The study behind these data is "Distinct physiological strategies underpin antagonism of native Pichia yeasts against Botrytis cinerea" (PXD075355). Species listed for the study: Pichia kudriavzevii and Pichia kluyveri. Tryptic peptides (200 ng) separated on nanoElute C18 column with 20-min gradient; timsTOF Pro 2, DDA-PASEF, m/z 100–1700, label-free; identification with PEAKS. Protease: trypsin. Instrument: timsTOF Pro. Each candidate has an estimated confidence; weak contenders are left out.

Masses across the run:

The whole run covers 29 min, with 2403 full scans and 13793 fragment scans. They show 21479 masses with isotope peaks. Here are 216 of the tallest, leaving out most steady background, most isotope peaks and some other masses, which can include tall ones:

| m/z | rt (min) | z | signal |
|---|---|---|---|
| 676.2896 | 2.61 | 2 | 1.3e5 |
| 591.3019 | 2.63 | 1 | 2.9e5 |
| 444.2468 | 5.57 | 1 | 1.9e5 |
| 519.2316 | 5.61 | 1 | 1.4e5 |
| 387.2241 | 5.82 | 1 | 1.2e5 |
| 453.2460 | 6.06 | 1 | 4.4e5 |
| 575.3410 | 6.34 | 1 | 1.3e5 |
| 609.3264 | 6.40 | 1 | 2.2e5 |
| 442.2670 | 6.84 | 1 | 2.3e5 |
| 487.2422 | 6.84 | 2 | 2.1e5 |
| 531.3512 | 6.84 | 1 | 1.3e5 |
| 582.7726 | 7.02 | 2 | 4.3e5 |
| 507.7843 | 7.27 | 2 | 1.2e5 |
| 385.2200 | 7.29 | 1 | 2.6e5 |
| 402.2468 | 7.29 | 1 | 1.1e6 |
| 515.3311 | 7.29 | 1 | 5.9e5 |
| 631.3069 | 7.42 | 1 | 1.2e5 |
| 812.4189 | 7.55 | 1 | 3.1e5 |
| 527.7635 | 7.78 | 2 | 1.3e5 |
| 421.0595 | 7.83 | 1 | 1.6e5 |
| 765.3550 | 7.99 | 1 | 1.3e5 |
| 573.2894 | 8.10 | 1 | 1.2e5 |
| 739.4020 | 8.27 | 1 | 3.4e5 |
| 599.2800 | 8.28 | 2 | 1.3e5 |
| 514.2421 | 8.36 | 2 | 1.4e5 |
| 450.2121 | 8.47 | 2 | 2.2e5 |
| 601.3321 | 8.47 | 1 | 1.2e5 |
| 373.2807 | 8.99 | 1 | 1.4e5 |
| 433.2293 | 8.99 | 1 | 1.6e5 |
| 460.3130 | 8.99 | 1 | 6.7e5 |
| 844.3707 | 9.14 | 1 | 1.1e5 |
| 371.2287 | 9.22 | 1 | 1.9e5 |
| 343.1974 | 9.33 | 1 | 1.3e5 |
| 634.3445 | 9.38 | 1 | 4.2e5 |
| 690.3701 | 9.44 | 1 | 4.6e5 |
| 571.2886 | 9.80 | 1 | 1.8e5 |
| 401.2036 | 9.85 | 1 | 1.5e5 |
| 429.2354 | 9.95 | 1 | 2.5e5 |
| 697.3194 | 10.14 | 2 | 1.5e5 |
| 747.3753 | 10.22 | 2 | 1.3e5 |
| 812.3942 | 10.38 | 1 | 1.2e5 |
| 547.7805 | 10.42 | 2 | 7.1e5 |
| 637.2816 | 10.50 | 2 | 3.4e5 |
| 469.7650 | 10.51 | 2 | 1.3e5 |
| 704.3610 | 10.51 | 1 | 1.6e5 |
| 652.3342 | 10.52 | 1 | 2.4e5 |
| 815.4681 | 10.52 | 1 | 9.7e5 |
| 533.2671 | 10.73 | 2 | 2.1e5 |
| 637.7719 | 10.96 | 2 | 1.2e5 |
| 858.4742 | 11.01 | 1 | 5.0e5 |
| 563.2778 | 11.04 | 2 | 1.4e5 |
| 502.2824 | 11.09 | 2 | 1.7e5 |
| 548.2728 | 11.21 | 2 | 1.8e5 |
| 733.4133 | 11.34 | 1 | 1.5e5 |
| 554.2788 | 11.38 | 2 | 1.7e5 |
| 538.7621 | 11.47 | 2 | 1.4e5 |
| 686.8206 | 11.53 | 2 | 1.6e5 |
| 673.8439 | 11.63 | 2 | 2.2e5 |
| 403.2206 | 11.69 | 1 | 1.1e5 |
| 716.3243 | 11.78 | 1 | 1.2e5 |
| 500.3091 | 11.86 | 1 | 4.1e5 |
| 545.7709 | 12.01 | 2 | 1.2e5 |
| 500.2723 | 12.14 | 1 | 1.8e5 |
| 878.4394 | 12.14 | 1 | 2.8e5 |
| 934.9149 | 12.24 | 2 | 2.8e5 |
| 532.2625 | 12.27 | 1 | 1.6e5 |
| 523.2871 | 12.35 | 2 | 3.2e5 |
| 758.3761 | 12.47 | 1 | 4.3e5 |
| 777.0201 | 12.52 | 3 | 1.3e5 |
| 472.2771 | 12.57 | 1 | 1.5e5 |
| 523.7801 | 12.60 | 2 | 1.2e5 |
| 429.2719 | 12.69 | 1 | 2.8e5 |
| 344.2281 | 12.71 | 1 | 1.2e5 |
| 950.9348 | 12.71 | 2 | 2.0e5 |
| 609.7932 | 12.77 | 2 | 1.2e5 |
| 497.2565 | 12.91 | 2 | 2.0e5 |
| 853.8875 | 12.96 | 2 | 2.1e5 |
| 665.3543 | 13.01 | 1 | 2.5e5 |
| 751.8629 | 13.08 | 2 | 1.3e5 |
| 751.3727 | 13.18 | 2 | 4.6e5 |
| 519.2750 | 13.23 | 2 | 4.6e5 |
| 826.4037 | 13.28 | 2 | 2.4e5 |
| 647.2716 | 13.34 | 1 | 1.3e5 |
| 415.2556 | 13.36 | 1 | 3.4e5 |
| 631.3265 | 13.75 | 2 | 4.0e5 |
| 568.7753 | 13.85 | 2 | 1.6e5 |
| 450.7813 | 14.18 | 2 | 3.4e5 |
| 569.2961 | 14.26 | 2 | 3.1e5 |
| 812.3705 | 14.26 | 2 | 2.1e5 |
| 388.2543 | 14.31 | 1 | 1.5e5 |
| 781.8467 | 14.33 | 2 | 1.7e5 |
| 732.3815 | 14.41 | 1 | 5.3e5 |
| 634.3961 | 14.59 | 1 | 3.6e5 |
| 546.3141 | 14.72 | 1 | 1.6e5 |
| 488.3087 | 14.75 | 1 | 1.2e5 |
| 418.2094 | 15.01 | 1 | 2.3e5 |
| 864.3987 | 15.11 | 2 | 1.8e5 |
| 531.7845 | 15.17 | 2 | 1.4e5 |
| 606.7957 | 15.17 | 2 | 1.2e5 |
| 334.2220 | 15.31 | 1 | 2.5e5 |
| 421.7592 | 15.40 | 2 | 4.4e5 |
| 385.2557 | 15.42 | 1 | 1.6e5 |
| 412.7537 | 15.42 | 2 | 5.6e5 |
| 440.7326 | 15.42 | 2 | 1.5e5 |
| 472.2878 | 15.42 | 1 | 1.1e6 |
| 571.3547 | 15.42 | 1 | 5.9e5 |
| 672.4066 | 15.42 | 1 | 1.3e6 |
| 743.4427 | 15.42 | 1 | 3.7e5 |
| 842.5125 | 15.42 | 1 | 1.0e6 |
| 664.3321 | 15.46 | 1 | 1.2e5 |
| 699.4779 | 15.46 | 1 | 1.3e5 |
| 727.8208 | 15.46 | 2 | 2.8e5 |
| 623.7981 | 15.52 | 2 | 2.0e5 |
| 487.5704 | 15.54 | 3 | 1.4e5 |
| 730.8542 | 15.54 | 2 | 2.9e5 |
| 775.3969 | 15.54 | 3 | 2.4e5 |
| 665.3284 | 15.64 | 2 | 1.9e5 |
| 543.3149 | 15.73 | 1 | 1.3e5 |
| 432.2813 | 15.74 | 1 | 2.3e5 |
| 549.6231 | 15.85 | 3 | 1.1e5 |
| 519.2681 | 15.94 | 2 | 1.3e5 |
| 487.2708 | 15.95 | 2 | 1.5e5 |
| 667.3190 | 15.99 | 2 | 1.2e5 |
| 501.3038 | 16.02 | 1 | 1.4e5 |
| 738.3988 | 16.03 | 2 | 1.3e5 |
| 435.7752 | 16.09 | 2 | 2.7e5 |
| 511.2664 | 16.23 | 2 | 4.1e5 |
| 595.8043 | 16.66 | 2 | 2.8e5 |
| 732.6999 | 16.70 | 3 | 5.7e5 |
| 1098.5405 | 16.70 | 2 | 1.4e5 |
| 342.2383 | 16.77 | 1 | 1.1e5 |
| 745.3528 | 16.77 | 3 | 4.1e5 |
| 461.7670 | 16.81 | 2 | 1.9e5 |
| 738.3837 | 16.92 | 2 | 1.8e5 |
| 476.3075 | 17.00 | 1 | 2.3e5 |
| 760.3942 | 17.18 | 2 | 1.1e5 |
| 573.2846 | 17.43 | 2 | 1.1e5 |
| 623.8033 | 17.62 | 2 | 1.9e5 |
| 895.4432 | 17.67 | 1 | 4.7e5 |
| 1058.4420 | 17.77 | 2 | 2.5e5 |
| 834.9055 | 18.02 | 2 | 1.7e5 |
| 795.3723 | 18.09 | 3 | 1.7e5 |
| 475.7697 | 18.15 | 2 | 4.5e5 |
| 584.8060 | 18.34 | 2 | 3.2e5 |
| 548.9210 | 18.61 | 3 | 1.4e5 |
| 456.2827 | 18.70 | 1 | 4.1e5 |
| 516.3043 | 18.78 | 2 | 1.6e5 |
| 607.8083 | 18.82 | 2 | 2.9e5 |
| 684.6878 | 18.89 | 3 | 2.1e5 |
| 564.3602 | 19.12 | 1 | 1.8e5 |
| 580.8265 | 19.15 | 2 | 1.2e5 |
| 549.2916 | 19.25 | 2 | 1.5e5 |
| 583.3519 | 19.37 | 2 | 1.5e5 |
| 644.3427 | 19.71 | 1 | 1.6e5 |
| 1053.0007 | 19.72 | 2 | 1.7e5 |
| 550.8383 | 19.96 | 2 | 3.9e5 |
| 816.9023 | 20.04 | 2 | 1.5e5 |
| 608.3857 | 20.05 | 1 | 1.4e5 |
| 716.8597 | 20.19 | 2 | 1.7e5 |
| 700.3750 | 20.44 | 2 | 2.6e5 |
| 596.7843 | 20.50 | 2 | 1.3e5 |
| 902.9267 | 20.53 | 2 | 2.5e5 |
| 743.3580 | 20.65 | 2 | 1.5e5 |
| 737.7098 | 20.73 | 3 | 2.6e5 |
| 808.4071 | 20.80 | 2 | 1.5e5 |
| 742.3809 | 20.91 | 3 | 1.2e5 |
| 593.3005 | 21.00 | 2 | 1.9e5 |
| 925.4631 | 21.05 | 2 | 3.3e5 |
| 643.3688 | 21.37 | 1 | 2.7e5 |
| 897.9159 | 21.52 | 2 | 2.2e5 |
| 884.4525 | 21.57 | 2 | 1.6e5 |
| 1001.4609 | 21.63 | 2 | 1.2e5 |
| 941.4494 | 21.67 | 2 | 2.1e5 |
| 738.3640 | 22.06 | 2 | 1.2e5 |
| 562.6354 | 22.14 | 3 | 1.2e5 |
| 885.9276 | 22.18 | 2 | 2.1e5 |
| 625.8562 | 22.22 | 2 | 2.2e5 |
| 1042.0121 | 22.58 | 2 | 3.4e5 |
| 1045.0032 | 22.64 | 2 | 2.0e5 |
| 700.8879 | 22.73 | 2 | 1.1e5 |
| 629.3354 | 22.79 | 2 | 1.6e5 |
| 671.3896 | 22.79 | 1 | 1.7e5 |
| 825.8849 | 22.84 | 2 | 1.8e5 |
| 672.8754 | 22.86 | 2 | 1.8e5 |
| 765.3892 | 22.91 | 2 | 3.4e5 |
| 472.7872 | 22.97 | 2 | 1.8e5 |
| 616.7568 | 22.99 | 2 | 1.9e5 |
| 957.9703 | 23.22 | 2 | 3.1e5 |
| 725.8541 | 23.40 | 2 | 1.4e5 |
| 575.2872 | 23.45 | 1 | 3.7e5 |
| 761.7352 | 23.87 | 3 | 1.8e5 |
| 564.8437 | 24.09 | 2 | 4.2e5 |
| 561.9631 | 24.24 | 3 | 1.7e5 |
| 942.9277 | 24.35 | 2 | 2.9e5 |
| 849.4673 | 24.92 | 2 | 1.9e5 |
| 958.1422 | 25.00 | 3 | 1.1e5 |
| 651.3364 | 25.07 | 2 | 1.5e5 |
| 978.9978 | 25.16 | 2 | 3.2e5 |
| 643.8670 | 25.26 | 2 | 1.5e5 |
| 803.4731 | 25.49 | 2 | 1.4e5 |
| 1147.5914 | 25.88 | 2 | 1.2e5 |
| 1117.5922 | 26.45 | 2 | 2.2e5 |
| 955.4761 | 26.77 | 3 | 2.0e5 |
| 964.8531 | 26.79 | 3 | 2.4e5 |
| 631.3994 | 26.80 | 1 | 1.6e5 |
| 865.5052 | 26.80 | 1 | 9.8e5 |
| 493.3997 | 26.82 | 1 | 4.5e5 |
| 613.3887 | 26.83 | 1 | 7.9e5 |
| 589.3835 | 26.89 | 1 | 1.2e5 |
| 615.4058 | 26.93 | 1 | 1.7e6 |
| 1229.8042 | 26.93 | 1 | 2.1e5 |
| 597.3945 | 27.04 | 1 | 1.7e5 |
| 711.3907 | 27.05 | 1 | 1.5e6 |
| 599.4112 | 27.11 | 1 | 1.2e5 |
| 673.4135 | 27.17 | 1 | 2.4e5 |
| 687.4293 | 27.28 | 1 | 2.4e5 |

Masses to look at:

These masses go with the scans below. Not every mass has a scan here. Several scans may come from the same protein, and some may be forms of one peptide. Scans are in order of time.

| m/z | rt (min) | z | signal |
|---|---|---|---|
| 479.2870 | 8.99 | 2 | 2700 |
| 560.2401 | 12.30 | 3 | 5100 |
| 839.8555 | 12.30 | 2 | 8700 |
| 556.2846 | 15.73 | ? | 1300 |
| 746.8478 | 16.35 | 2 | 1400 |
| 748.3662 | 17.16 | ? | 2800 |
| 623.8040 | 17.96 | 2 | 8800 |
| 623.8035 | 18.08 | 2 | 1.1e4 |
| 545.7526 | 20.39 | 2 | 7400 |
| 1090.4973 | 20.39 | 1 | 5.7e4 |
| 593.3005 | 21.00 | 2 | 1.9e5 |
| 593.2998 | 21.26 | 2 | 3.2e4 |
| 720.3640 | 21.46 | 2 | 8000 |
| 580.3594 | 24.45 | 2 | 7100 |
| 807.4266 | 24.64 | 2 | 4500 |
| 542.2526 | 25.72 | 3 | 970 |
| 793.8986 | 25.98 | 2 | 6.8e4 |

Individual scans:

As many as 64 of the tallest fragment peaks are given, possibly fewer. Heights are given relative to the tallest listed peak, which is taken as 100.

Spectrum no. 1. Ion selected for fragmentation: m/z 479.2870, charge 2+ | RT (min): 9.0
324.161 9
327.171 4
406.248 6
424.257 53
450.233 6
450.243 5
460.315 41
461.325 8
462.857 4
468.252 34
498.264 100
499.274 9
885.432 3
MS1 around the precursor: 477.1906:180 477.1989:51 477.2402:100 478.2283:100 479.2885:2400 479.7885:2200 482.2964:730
Candidates: no confident match

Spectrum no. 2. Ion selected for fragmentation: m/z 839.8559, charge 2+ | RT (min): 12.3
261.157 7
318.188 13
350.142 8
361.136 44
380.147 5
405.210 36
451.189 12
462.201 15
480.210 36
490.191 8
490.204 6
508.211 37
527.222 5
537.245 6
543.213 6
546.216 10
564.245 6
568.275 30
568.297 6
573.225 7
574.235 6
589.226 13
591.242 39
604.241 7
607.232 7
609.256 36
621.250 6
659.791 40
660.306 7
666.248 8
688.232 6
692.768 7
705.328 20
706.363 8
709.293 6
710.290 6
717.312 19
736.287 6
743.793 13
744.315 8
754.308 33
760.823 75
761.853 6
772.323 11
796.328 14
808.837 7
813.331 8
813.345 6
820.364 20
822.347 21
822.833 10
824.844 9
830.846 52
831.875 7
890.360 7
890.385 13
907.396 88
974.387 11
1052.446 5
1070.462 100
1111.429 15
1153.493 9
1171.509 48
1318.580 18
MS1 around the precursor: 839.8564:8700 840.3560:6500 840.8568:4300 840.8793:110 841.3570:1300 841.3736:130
Candidates:
#1 SASDFTYSDHYSGNK (0.99)
Source protein: Purine nucleoside permease (BOH78_0094, A0A099P6B4)
Marked peaks: {"261.16": "y2", "361.14": "b4", "405.21": "y4", "451.19": "SDFT internal", "480.21": "a5", "490.19": "b5-H2O", "508.21": "b5", "527.22": "y9-NH3(2+)", "568.28": "y5", "591.24": "b6-H2O", "609.26": "b6", "659.79": "y11(2+)", "705.33": "y6", "717.31": "y12(2+)", "754.31": "b7-H2O", "760.82": "y13(2+)", "772.32": "b7", "820.36": "y7", "830.85": "precursor-H2O(2+)", "890.36": "y8-NH3", "907.40": "y8", "974.39": "b9", "1052.45": "y9-H2O", "1070.46": "y9", "1111.43": "b10", "1153.49": "y10-H2O", "1171.51": "y10", "1318.58": "y11"}

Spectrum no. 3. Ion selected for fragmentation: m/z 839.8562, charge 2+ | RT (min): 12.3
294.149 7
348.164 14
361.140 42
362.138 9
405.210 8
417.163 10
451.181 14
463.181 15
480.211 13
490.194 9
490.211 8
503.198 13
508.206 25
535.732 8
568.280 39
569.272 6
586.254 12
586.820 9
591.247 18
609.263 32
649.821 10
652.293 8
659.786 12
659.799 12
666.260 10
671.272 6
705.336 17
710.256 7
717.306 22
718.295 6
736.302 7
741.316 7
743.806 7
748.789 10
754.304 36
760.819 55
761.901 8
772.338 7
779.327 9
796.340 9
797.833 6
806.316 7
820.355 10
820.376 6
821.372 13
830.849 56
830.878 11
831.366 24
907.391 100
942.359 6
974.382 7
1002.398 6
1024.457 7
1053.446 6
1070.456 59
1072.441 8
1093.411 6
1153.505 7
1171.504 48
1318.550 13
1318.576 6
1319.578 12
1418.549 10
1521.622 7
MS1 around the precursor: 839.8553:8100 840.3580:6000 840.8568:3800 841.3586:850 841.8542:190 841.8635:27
Same precursor as scan 2 and at about the same time. Recurring here: that scan's y7, y8, y9, y10, y11, y11(2+), y12(2+) and y13(2+).
Candidates:
#1 SASDFTYSDHYSGNK (0.99)
Source protein: Purine nucleoside permease (BOH78_0094, A0A099P6B4)
Marked peaks: {"361.14": "b4", "405.21": "y4", "451.18": "SDFT internal", "480.21": "a5", "490.19": "b5-H2O", "508.21": "b5", "535.73": "y9(2+)", "568.28": "y5", "586.25": "y10(2+)", "591.25": "b6-H2O", "609.26": "b6", "659.79": "y11(2+)", "705.34": "y6", "717.31": "y12(2+)", "754.30": "b7-H2O", "760.82": "y13(2+)", "796.34": "y14(2+)", "820.36": "y7", "830.85": "precursor-H2O(2+)", "907.39": "y8", "974.38": "b9", "1053.45": "y9-NH3", "1070.46": "y9", "1093.41": "b10-H2O", "1153.51": "y10-H2O", "1171.50": "y10", "1318.58": "y11", "1418.55": "b13"}

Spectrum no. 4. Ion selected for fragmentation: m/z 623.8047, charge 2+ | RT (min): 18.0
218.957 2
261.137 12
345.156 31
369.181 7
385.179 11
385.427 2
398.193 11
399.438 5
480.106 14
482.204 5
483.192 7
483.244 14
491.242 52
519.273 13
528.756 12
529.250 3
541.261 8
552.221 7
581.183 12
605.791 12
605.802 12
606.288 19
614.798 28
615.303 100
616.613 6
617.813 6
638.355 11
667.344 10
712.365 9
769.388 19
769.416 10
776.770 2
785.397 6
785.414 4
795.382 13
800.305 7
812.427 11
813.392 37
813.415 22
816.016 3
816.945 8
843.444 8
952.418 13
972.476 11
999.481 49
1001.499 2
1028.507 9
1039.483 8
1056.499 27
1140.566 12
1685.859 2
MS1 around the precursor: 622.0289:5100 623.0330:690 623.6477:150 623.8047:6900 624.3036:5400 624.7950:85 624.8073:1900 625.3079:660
Candidates:
#1 RTWGNPTWGTA (0.95)
Source protein: Purine nucleoside permease (BOH78_0094, A0A099P6B4)
Marked peaks: {"345.16": "TWG internal", "398.19": "b7-H2O(2+)", "483.24": "b4-H2O", "491.24": "b8-H2O(2+)", "528.76": "b9(2+)", "614.80": "precursor-H2O(2+)", "615.30": "b5", "712.37": "b6", "795.38": "b7-H2O", "813.39": "b7", "999.48": "b8", "1028.51": "a9", "1039.48": "b9-NH3", "1056.50": "b9"}

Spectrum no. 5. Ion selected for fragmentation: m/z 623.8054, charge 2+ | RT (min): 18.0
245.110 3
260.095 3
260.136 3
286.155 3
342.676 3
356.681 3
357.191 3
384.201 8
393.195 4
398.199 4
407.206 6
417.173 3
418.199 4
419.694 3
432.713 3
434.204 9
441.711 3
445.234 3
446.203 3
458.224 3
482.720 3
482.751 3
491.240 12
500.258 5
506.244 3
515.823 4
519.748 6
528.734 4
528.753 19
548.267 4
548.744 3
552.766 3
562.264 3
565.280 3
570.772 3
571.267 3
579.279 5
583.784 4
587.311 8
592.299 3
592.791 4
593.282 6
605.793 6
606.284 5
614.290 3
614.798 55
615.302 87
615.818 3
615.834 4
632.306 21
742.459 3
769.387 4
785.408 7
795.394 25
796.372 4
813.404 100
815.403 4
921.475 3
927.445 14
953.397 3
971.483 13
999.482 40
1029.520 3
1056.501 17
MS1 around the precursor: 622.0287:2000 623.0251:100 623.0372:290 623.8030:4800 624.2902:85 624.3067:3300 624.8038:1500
The same precursor as scan 4 and at about the same time. Recurring here: scan 4's b5, b7, b8, b9 and b9(2+).
Candidates:
#1 RTWGNPTWGTA (0.99)
Source protein: Purine nucleoside permease (BOH78_0094, A0A099P6B4)
Marked peaks: {"356.68": "b6(2+)", "398.20": "b7-H2O(2+)", "407.21": "b7(2+)", "434.20": "y4", "446.20": "TWGT internal", "491.24": "b8-H2O(2+)", "519.75": "b9-H2O(2+)", "528.75": "b9(2+)", "570.77": "b10-NH3(2+)", "579.28": "b10(2+)", "614.29": "y6-H2O", "614.80": "precursor-H2O(2+)", "615.30": "b5", "632.31": "y6", "785.41": "a7", "795.39": "b7-H2O", "796.37": "b7-NH3", "813.40": "b7", "971.48": "a8", "999.48": "b8", "1056.50": "b9"}

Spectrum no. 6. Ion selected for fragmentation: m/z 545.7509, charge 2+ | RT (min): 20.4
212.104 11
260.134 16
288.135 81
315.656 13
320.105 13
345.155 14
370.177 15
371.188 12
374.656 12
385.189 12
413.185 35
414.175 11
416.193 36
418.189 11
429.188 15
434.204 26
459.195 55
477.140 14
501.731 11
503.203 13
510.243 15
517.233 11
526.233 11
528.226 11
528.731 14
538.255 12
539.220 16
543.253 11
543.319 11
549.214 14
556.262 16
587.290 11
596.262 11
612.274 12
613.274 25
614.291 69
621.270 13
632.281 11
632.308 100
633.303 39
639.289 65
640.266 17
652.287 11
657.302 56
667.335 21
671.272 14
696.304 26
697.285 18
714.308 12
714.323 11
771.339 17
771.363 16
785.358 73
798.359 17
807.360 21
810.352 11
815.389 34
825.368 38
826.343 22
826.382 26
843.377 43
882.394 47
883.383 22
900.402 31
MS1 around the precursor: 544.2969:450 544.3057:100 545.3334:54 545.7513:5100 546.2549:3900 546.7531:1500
Compared with scan 4, the neutral mass is about 156.11 Da lighter. Shifted by that mass: scan 4's b5 to 459.20 (b4 here), b6 to 556.26 (b5 here), b8 to 843.38 (b7 here), b9 to 900.40 (b8 here).
Candidates:
#1 TWGNPTWGTA (0.99)
Source protein: Purine nucleoside permease (BOH78_0094, A0A099P6B4)
Marked peaks: {"212.10": "NP internal", "260.13": "a2", "288.14": "b2", "345.16": "b3", "385.19": "PTW internal", "416.19": "y4-H2O", "434.20": "y4", "459.20": "b4", "517.23": "y5-H2O", "539.22": "b5-NH3", "556.26": "b5", "614.29": "y6-H2O", "632.31": "y6", "639.29": "b6-H2O", "640.27": "b6-NH3", "657.30": "b6", "785.36": "y8-H2O", "815.39": "a7", "825.37": "b7-H2O", "826.34": "b7-NH3", "843.38": "b7", "882.39": "b8-H2O", "883.38": "b8-NH3", "900.40": "b8"}

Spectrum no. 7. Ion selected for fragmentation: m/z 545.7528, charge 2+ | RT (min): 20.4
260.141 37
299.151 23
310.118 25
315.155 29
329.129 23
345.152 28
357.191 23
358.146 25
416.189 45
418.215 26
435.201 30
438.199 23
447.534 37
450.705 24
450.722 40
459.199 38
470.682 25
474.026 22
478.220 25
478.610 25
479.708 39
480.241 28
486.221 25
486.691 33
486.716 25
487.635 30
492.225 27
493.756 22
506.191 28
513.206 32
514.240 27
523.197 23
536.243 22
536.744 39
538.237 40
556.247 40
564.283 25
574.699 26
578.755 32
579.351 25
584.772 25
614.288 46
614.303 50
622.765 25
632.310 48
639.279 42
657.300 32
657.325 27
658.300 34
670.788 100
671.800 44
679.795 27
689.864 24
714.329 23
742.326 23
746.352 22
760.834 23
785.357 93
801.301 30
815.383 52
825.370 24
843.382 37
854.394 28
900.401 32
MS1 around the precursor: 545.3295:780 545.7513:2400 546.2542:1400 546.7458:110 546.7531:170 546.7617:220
The same precursor as scan 6 and at about the same time. Recurring here: scan 6's b3, b4, b5, b6, b7, b8 and y6.
Candidates:
#1 TWGNPTWGTA (0.98)
Source protein: Purine nucleoside permease (BOH78_0094, A0A099P6B4)
Marked peaks: {"260.14": "a2", "345.15": "b3", "416.19": "y4-H2O", "459.20": "b4", "536.74": "precursor-H2O(2+)", "538.24": "b5-H2O", "556.25": "b5", "614.29": "y6-H2O", "632.31": "y6", "639.28": "b6-H2O", "657.30": "b6", "746.35": "y7", "785.36": "y8-H2O", "815.38": "a7", "825.37": "b7-H2O", "843.38": "b7", "900.40": "b8"}

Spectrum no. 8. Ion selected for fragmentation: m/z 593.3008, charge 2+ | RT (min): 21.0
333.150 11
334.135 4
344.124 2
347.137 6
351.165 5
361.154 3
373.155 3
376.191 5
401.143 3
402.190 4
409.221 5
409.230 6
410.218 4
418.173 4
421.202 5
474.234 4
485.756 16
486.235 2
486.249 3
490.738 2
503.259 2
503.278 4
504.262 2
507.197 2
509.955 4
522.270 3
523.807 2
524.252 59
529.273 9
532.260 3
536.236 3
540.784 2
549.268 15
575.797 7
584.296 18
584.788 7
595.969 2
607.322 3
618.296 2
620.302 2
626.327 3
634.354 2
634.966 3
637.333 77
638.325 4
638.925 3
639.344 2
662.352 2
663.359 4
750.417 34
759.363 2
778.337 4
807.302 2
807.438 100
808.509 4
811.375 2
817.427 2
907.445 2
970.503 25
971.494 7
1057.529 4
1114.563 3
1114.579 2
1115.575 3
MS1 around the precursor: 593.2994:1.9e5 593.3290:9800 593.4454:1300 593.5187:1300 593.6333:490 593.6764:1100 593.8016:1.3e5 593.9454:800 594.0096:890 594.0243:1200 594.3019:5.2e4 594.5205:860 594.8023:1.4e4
Candidates:
#1 AGSYGLIDFSR (0.99)
Source protein: Purine nucleoside permease (BOH78_0094, A0A099P6B4)
Marked peaks: {"361.15": "b4-H2O", "376.19": "IDF internal", "409.22": "y3", "418.17": "b5-H2O", "485.76": "y8(2+)", "524.25": "y4", "529.27": "y9(2+)", "549.27": "b6", "584.30": "precursor-H2O(2+)", "584.79": "precursor-NH3(2+)", "620.30": "y5-NH3", "634.35": "a7", "637.33": "y5", "662.35": "b7", "750.42": "y6", "759.36": "b8-H2O", "807.44": "y7", "970.50": "y8", "1057.53": "y9", "1114.56": "y10", "1115.58": "y10+i"}

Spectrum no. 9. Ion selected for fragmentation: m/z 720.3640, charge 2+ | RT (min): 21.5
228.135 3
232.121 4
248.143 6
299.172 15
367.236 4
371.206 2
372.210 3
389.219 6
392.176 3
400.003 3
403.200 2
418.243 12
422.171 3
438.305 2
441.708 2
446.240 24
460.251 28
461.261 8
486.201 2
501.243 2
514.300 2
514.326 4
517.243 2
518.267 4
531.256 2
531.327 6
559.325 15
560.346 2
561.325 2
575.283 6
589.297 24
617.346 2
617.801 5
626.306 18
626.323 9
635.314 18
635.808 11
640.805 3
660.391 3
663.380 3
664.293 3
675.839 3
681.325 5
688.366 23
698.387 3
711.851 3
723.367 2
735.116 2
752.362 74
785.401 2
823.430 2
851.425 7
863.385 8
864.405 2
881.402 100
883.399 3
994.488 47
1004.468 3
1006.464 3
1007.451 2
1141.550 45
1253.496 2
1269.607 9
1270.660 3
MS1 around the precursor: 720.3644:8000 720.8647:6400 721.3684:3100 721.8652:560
Candidates:
#1 AVQFLEYEVDAR (0.99)
Source protein: Purine nucleoside permease (BOH78_0094, A0A099P6B4)
Marked peaks: {"228.14": "VQ internal", "299.17": "b3", "389.22": "QFL internal", "418.24": "a4", "446.24": "b4", "460.25": "y4", "531.33": "a5", "559.33": "b5", "589.30": "y5", "626.31": "y10-H2O(2+)", "635.31": "y10(2+)", "675.84": "y11-H2O(2+)", "688.37": "b6", "711.85": "precursor-NH3(2+)", "752.36": "y6", "823.43": "a7", "851.43": "b7", "863.39": "y7-H2O", "881.40": "y7", "994.49": "y8", "1141.55": "y9", "1269.61": "y10"}

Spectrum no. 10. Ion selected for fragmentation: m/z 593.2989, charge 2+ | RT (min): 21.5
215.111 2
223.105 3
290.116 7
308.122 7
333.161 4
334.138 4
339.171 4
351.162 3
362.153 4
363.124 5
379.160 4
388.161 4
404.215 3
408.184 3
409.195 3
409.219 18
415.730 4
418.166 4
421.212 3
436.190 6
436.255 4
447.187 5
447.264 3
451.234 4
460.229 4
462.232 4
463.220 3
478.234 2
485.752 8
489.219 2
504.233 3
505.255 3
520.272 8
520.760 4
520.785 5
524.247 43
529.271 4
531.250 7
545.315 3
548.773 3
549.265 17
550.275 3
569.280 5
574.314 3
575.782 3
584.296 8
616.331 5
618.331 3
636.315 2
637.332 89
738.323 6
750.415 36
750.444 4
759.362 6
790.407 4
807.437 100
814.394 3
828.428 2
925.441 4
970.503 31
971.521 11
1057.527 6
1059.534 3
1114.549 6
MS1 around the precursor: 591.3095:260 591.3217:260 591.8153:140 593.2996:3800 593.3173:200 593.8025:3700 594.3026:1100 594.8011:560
The same precursor as scan 8 and at about the same time. The peaks in common include that scan's y5, y6, y7, y8, y8(2+), y9, y9(2+) and y10.
Candidates:
#1 AGSYGLIDFSR (0.99)
Source protein: Purine nucleoside permease (BOH78_0094, A0A099P6B4)
Marked peaks: {"290.12": "GSY-H2O internal", "308.12": "GSY internal", "379.16": "b4", "404.22": "y7(2+)", "409.22": "y3", "418.17": "b5-H2O", "436.19": "b5", "463.22": "IDFS internal", "485.75": "y8(2+)", "520.27": "y9-H2O(2+)", "520.76": "y9-NH3(2+)", "524.25": "y4", "529.27": "y9(2+)", "531.25": "b6-H2O", "548.77": "y10-H2O(2+)", "549.27": "b6", "584.30": "precursor-H2O(2+)", "637.33": "y5", "750.42": "y6", "759.36": "b8-H2O", "790.41": "y7-NH3", "807.44": "y7", "970.50": "y8", "1057.53": "y9", "1114.55": "y10"}

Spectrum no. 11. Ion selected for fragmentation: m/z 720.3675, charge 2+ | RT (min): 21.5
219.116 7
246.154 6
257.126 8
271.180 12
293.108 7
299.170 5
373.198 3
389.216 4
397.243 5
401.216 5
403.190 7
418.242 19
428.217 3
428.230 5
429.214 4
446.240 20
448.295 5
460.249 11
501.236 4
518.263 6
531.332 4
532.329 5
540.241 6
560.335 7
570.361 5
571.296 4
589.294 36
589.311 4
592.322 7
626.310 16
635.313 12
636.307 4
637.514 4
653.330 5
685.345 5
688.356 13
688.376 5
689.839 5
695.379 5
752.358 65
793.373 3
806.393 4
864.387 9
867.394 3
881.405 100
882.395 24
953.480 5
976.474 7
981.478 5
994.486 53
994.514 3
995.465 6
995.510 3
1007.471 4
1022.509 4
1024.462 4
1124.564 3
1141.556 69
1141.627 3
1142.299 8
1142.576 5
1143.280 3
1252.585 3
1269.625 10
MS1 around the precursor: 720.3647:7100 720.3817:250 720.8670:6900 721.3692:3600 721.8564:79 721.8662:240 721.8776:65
The same precursor as scan 9 and at about the same time. Shared peaks include that scan's y4, y5, y6, y7, y8, y9, y10 and y10(2+).
Candidates:
#1 AVQFLEYEVDAR (0.99)
Source protein: Purine nucleoside permease (BOH78_0094, A0A099P6B4)
Marked peaks: {"246.15": "y2", "271.18": "a3", "299.17": "b3", "389.22": "QFL internal", "428.23": "b4-H2O", "429.21": "b4-NH3", "446.24": "b4", "460.25": "y4", "518.26": "QFLE internal", "589.29": "y5", "626.31": "y10-H2O(2+)", "635.31": "y10(2+)", "688.38": "b6", "752.36": "y6", "864.39": "y7-NH3", "881.41": "y7", "976.47": "y8-H2O", "994.49": "y8", "1141.56": "y9", "1252.59": "y10-NH3", "1269.63": "y10"}

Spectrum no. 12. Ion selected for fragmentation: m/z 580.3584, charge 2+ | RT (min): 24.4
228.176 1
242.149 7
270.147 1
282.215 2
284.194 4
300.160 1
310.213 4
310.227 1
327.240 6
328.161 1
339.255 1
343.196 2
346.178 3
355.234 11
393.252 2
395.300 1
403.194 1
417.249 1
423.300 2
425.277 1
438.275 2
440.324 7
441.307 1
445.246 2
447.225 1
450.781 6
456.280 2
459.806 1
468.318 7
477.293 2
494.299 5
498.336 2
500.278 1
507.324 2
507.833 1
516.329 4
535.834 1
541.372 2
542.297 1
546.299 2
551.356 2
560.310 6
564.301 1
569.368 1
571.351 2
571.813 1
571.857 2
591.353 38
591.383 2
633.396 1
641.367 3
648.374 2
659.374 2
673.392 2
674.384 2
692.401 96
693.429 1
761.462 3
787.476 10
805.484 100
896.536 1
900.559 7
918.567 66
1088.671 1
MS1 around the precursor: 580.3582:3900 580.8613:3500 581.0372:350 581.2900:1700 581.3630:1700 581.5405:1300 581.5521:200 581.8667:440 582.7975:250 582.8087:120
Candidates:
#1 AGILLTPTFVK (0.99)
Source protein: a variant or close relative of Glyceraldehyde-3-phosphate dehydrogenase (DAPK24_000430, A0AAV5QXE4)
Marked peaks: {"242.15": "b3", "327.24": "a4", "346.18": "PTF internal", "355.23": "b4", "393.25": "y3", "425.28": "LLTP internal", "440.32": "a5", "441.31": "ILLT internal", "445.25": "PTFV internal", "447.23": "TPTF internal", "450.78": "y8-H2O(2+)", "468.32": "b5", "494.30": "y4", "507.32": "y9-H2O(2+)", "516.33": "y9(2+)", "535.83": "y10-H2O(2+)", "541.37": "a6", "551.36": "b6-H2O", "569.37": "b6", "571.35": "precursor-H2O(2+)", "591.35": "y5", "674.38": "y6-H2O", "692.40": "y6", "787.48": "y7-H2O", "805.48": "y7", "896.54": "b9-H2O", "900.56": "y8-H2O", "918.57": "y8", "1088.67": "y10"}

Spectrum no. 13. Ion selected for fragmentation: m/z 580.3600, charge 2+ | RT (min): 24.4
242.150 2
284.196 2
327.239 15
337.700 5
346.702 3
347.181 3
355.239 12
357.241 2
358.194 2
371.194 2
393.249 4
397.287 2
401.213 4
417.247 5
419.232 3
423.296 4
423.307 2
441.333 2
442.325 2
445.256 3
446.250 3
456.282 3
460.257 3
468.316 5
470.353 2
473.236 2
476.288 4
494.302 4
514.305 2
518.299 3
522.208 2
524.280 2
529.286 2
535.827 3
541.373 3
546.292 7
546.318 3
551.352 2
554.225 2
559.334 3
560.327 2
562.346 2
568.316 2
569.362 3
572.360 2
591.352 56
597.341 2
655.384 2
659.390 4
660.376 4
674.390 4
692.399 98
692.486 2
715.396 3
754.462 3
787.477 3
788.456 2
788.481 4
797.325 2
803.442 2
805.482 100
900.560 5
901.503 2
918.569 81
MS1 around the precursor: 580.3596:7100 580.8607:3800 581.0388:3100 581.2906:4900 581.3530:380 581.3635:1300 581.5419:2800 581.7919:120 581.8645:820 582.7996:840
The same precursor as scan 12 and at about the same time. The peaks in common include that scan's b5, b6, y3, y4, y5, y6, y7 and y8.
Candidates:
#1 AGILLTPTFVK (0.99)
Source protein: a variant or close relative of Glyceraldehyde-3-phosphate dehydrogenase (DAPK24_000430, A0AAV5QXE4)
Marked peaks: {"242.15": "b3", "284.20": "GIL internal", "327.24": "a4", "337.70": "y6-H2O(2+)", "346.70": "y6(2+)", "355.24": "b4", "393.25": "y3", "468.32": "b5", "476.29": "y4-H2O", "494.30": "y4", "535.83": "y10-H2O(2+)", "541.37": "a6", "551.35": "b6-H2O", "569.36": "b6", "591.35": "y5", "674.39": "y6-H2O", "692.40": "y6", "787.48": "y7-H2O", "788.46": "y7-NH3", "805.48": "y7", "900.56": "y8-H2O", "918.57": "y8"}

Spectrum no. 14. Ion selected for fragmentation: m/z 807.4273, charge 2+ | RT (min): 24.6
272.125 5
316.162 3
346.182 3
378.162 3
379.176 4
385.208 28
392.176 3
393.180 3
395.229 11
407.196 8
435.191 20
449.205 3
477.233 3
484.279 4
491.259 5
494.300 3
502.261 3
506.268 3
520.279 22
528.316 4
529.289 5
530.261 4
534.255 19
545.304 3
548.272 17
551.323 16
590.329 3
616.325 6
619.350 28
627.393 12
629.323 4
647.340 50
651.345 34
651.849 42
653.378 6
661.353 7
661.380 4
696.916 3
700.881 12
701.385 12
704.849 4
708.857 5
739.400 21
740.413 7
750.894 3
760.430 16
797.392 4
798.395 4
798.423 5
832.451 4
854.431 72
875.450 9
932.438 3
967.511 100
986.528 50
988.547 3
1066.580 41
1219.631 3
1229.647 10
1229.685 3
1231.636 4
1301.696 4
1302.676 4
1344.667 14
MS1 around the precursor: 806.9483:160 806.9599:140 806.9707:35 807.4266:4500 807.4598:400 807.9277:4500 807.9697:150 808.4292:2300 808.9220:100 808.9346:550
Candidates:
#1 IGVDYVIDSTGVFTK (0.99)
Source protein: a variant or close relative of Glyceraldehyde-3-phosphate dehydrogenase (DAPK24_000430, A0AAV5QXE4)
Marked peaks: {"272.13": "GVD internal", "385.21": "b4", "395.23": "y3", "435.19": "GVDY internal", "477.23": "VDYV internal", "494.30": "y4", "520.28": "a5", "530.26": "b5-H2O", "548.27": "b5", "551.32": "y5", "619.35": "a6", "629.32": "b6-H2O", "647.34": "b6", "739.40": "y7", "750.89": "y14(2+)", "760.43": "b7", "798.42": "precursor-H2O(2+)", "854.43": "y8", "875.45": "b8", "967.51": "y9", "1066.58": "y10", "1219.63": "b12", "1229.65": "y11", "1344.67": "y12"}

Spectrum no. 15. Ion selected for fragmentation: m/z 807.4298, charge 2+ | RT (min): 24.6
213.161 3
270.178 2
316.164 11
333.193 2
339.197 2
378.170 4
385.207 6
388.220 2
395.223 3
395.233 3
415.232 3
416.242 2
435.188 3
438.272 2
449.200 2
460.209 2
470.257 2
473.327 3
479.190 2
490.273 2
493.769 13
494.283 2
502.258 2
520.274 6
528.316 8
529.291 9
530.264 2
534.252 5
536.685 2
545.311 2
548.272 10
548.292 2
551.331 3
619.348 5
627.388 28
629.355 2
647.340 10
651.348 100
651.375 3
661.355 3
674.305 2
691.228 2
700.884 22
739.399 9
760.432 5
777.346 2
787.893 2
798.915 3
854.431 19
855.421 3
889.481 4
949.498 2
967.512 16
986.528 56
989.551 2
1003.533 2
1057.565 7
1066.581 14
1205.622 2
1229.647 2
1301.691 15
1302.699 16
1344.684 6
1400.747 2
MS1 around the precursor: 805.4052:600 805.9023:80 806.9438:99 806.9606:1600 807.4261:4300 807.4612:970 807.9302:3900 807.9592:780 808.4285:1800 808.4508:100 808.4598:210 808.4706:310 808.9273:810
The same precursor as scan 14 and at about the same time. The peaks in common include that scan's b7, y3, y7, y8, y9, y10, y11 and y12.
Candidates:
#1 IGVDYVIDSTGVFTK (0.99)
Source protein: a variant or close relative of Glyceraldehyde-3-phosphate dehydrogenase (DAPK24_000430, A0AAV5QXE4)
Marked peaks: {"270.18": "b3", "378.17": "VDY internal", "385.21": "b4", "395.23": "y3", "435.19": "GVDY internal", "530.26": "b5-H2O", "548.27": "b5", "619.35": "a6", "647.34": "b6", "739.40": "y7", "760.43": "b7", "798.92": "precursor-NH3(2+)", "854.43": "y8", "949.50": "y9-H2O", "967.51": "y9", "1066.58": "y10", "1229.65": "y11", "1344.68": "y12"}

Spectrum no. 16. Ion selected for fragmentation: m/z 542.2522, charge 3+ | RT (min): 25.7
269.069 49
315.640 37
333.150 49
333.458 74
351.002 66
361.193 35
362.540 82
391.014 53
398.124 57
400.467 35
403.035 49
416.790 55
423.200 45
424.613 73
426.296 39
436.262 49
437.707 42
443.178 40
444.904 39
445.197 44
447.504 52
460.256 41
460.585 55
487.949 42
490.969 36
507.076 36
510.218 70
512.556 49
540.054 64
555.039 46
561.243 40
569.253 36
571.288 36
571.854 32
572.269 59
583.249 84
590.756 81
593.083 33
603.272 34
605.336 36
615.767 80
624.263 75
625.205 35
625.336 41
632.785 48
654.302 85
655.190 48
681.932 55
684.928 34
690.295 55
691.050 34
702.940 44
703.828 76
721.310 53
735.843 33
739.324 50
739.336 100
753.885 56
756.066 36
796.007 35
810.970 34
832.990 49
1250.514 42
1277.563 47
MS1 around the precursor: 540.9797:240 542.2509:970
Candidates: none found

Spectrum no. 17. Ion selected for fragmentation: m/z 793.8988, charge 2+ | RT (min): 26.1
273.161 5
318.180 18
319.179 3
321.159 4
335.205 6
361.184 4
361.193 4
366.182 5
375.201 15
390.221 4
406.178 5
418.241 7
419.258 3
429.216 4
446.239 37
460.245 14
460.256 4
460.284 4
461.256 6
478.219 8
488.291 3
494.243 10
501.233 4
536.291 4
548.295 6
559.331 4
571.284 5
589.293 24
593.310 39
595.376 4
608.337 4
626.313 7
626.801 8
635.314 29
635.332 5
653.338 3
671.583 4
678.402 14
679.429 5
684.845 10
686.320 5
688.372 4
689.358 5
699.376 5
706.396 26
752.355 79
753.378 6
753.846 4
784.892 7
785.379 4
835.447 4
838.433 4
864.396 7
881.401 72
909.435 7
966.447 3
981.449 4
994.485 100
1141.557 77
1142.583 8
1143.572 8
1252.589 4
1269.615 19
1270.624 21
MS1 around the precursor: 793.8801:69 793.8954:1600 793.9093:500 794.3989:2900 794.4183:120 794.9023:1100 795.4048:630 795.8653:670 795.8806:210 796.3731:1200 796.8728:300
Against scan 11, the neutral mass is about 147.06 Da heavier. Shared peaks include that scan's y4, y5, y6, y7, y8, y9, y10 and y10(2+). Moved by the same mass: scan 11's b3 to 446.24 (b4 here), b4 to 593.31 (b5 here), b6 to 835.45 (b7 here).
Candidates:
#1 FAVQFLEYEVDAR (0.99)
Source protein: Purine nucleoside permease (BOH78_0094, A0A099P6B4)
Marked peaks: {"318.18": "b3", "361.18": "y3", "375.20": "VQF internal", "429.22": "b4-NH3", "446.24": "b4", "460.26": "y4", "488.29": "VQFL internal", "571.28": "y9(2+)", "589.29": "y5", "593.31": "b5", "626.31": "y10-H2O(2+)", "626.80": "y10-NH3(2+)", "635.31": "y10(2+)", "678.40": "a6", "684.85": "y11(2+)", "688.37": "b6-H2O", "689.36": "b6-NH3", "706.40": "b6", "752.36": "y6", "784.89": "precursor-H2O(2+)", "785.38": "precursor-NH3(2+)", "835.45": "b7", "881.40": "y7", "994.49": "y8", "1141.56": "y9", "1252.59": "y10-NH3", "1269.62": "y10", "1270.62": "y10+i"}

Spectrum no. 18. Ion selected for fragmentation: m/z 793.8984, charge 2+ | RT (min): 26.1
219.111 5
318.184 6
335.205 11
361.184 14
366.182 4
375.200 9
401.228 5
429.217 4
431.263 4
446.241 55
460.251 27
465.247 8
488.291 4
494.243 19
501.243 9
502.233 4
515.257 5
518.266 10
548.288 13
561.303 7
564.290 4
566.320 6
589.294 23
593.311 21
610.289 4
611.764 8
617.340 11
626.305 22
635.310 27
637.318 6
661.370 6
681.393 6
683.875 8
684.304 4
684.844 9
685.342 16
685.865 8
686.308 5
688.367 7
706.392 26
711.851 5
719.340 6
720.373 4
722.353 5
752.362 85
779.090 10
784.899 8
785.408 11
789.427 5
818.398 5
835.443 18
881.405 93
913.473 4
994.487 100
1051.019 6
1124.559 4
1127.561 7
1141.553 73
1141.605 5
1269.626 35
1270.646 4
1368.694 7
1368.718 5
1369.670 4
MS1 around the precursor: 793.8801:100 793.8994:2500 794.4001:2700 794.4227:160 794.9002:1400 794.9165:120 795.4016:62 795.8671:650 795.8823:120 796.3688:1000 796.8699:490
The same precursor as scan 17 and at about the same time. Recurring here: that scan's y5, y6, y7, y8, y9, y10, y10(2+) and y11(2+).
Candidates:
#1 FAVQFLEYEVDAR (0.99)
Source protein: Purine nucleoside permease (BOH78_0094, A0A099P6B4)
Marked peaks: {"219.11": "b2", "318.18": "b3", "361.18": "y3", "429.22": "b4-NH3", "446.24": "b4", "460.25": "y4", "488.29": "VQFL internal", "518.27": "QFLE internal", "589.29": "y5", "593.31": "b5", "626.31": "y10-H2O(2+)", "635.31": "y10(2+)", "684.84": "y11(2+)", "685.34": "y11(2+)+i", "706.39": "b6", "711.85": "y12-NH3(2+)", "720.37": "y12(2+)", "752.36": "y6", "784.90": "precursor-H2O(2+)", "818.40": "b7-NH3", "835.44": "b7", "881.41": "y7", "994.49": "y8", "1127.56": "b9", "1141.55": "y9", "1269.63": "y10", "1368.69": "y11"}

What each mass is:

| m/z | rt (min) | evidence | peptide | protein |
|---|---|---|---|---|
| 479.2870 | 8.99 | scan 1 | not assigned | - |
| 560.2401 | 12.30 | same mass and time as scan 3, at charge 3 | SASDFTYSDHYSGNK | Purine nucleoside permease (A0A099P6B4) |
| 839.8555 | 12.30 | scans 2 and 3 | SASDFTYSDHYSGNK | Purine nucleoside permease (A0A099P6B4) |
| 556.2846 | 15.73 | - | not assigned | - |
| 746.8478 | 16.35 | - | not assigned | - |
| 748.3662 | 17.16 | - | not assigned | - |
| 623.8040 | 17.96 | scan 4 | RTWGNPTWGTA | Purine nucleoside permease (A0A099P6B4) |
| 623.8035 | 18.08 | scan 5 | RTWGNPTWGTA | Purine nucleoside permease (A0A099P6B4) |
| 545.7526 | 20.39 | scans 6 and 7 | TWGNPTWGTA | Purine nucleoside permease (A0A099P6B4) |
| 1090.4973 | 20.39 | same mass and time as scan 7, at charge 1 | TWGNPTWGTA | Purine nucleoside permease (A0A099P6B4) |
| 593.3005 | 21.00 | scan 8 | AGSYGLIDFSR | Purine nucleoside permease (A0A099P6B4) |
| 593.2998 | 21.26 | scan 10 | AGSYGLIDFSR | Purine nucleoside permease (A0A099P6B4) |
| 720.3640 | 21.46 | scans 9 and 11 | AVQFLEYEVDAR | Purine nucleoside permease (A0A099P6B4) |
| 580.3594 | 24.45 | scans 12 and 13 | AGILLTPTFVK | a variant or close relative of Glyceraldehyde-3-phosphate dehydrogenase (A0AAV5QXE4) |
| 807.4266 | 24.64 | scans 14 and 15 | IGVDYVIDSTGVFTK | a variant or close relative of Glyceraldehyde-3-phosphate dehydrogenase (A0AAV5QXE4) |
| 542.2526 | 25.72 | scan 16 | not assigned | - |
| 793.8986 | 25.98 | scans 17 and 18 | FAVQFLEYEVDAR | Purine nucleoside permease (A0A099P6B4) |

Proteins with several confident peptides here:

- Scans 2, 3, 4, 5, 6, 7, 8, 9, 10, 11, 17 and 18: 6 peptides of Purine nucleoside permease (BOH78_0094, A0A099P6B4). These scans cover residues 169-181, 308-318, 324-338 and 401-411 of its 411 residues.
- Scans 12, 13, 14 and 15: 2 peptides of Glyceraldehyde-3-phosphate dehydrogenase (DAPK24_000430, A0AAV5QXE4) or of its close relatives.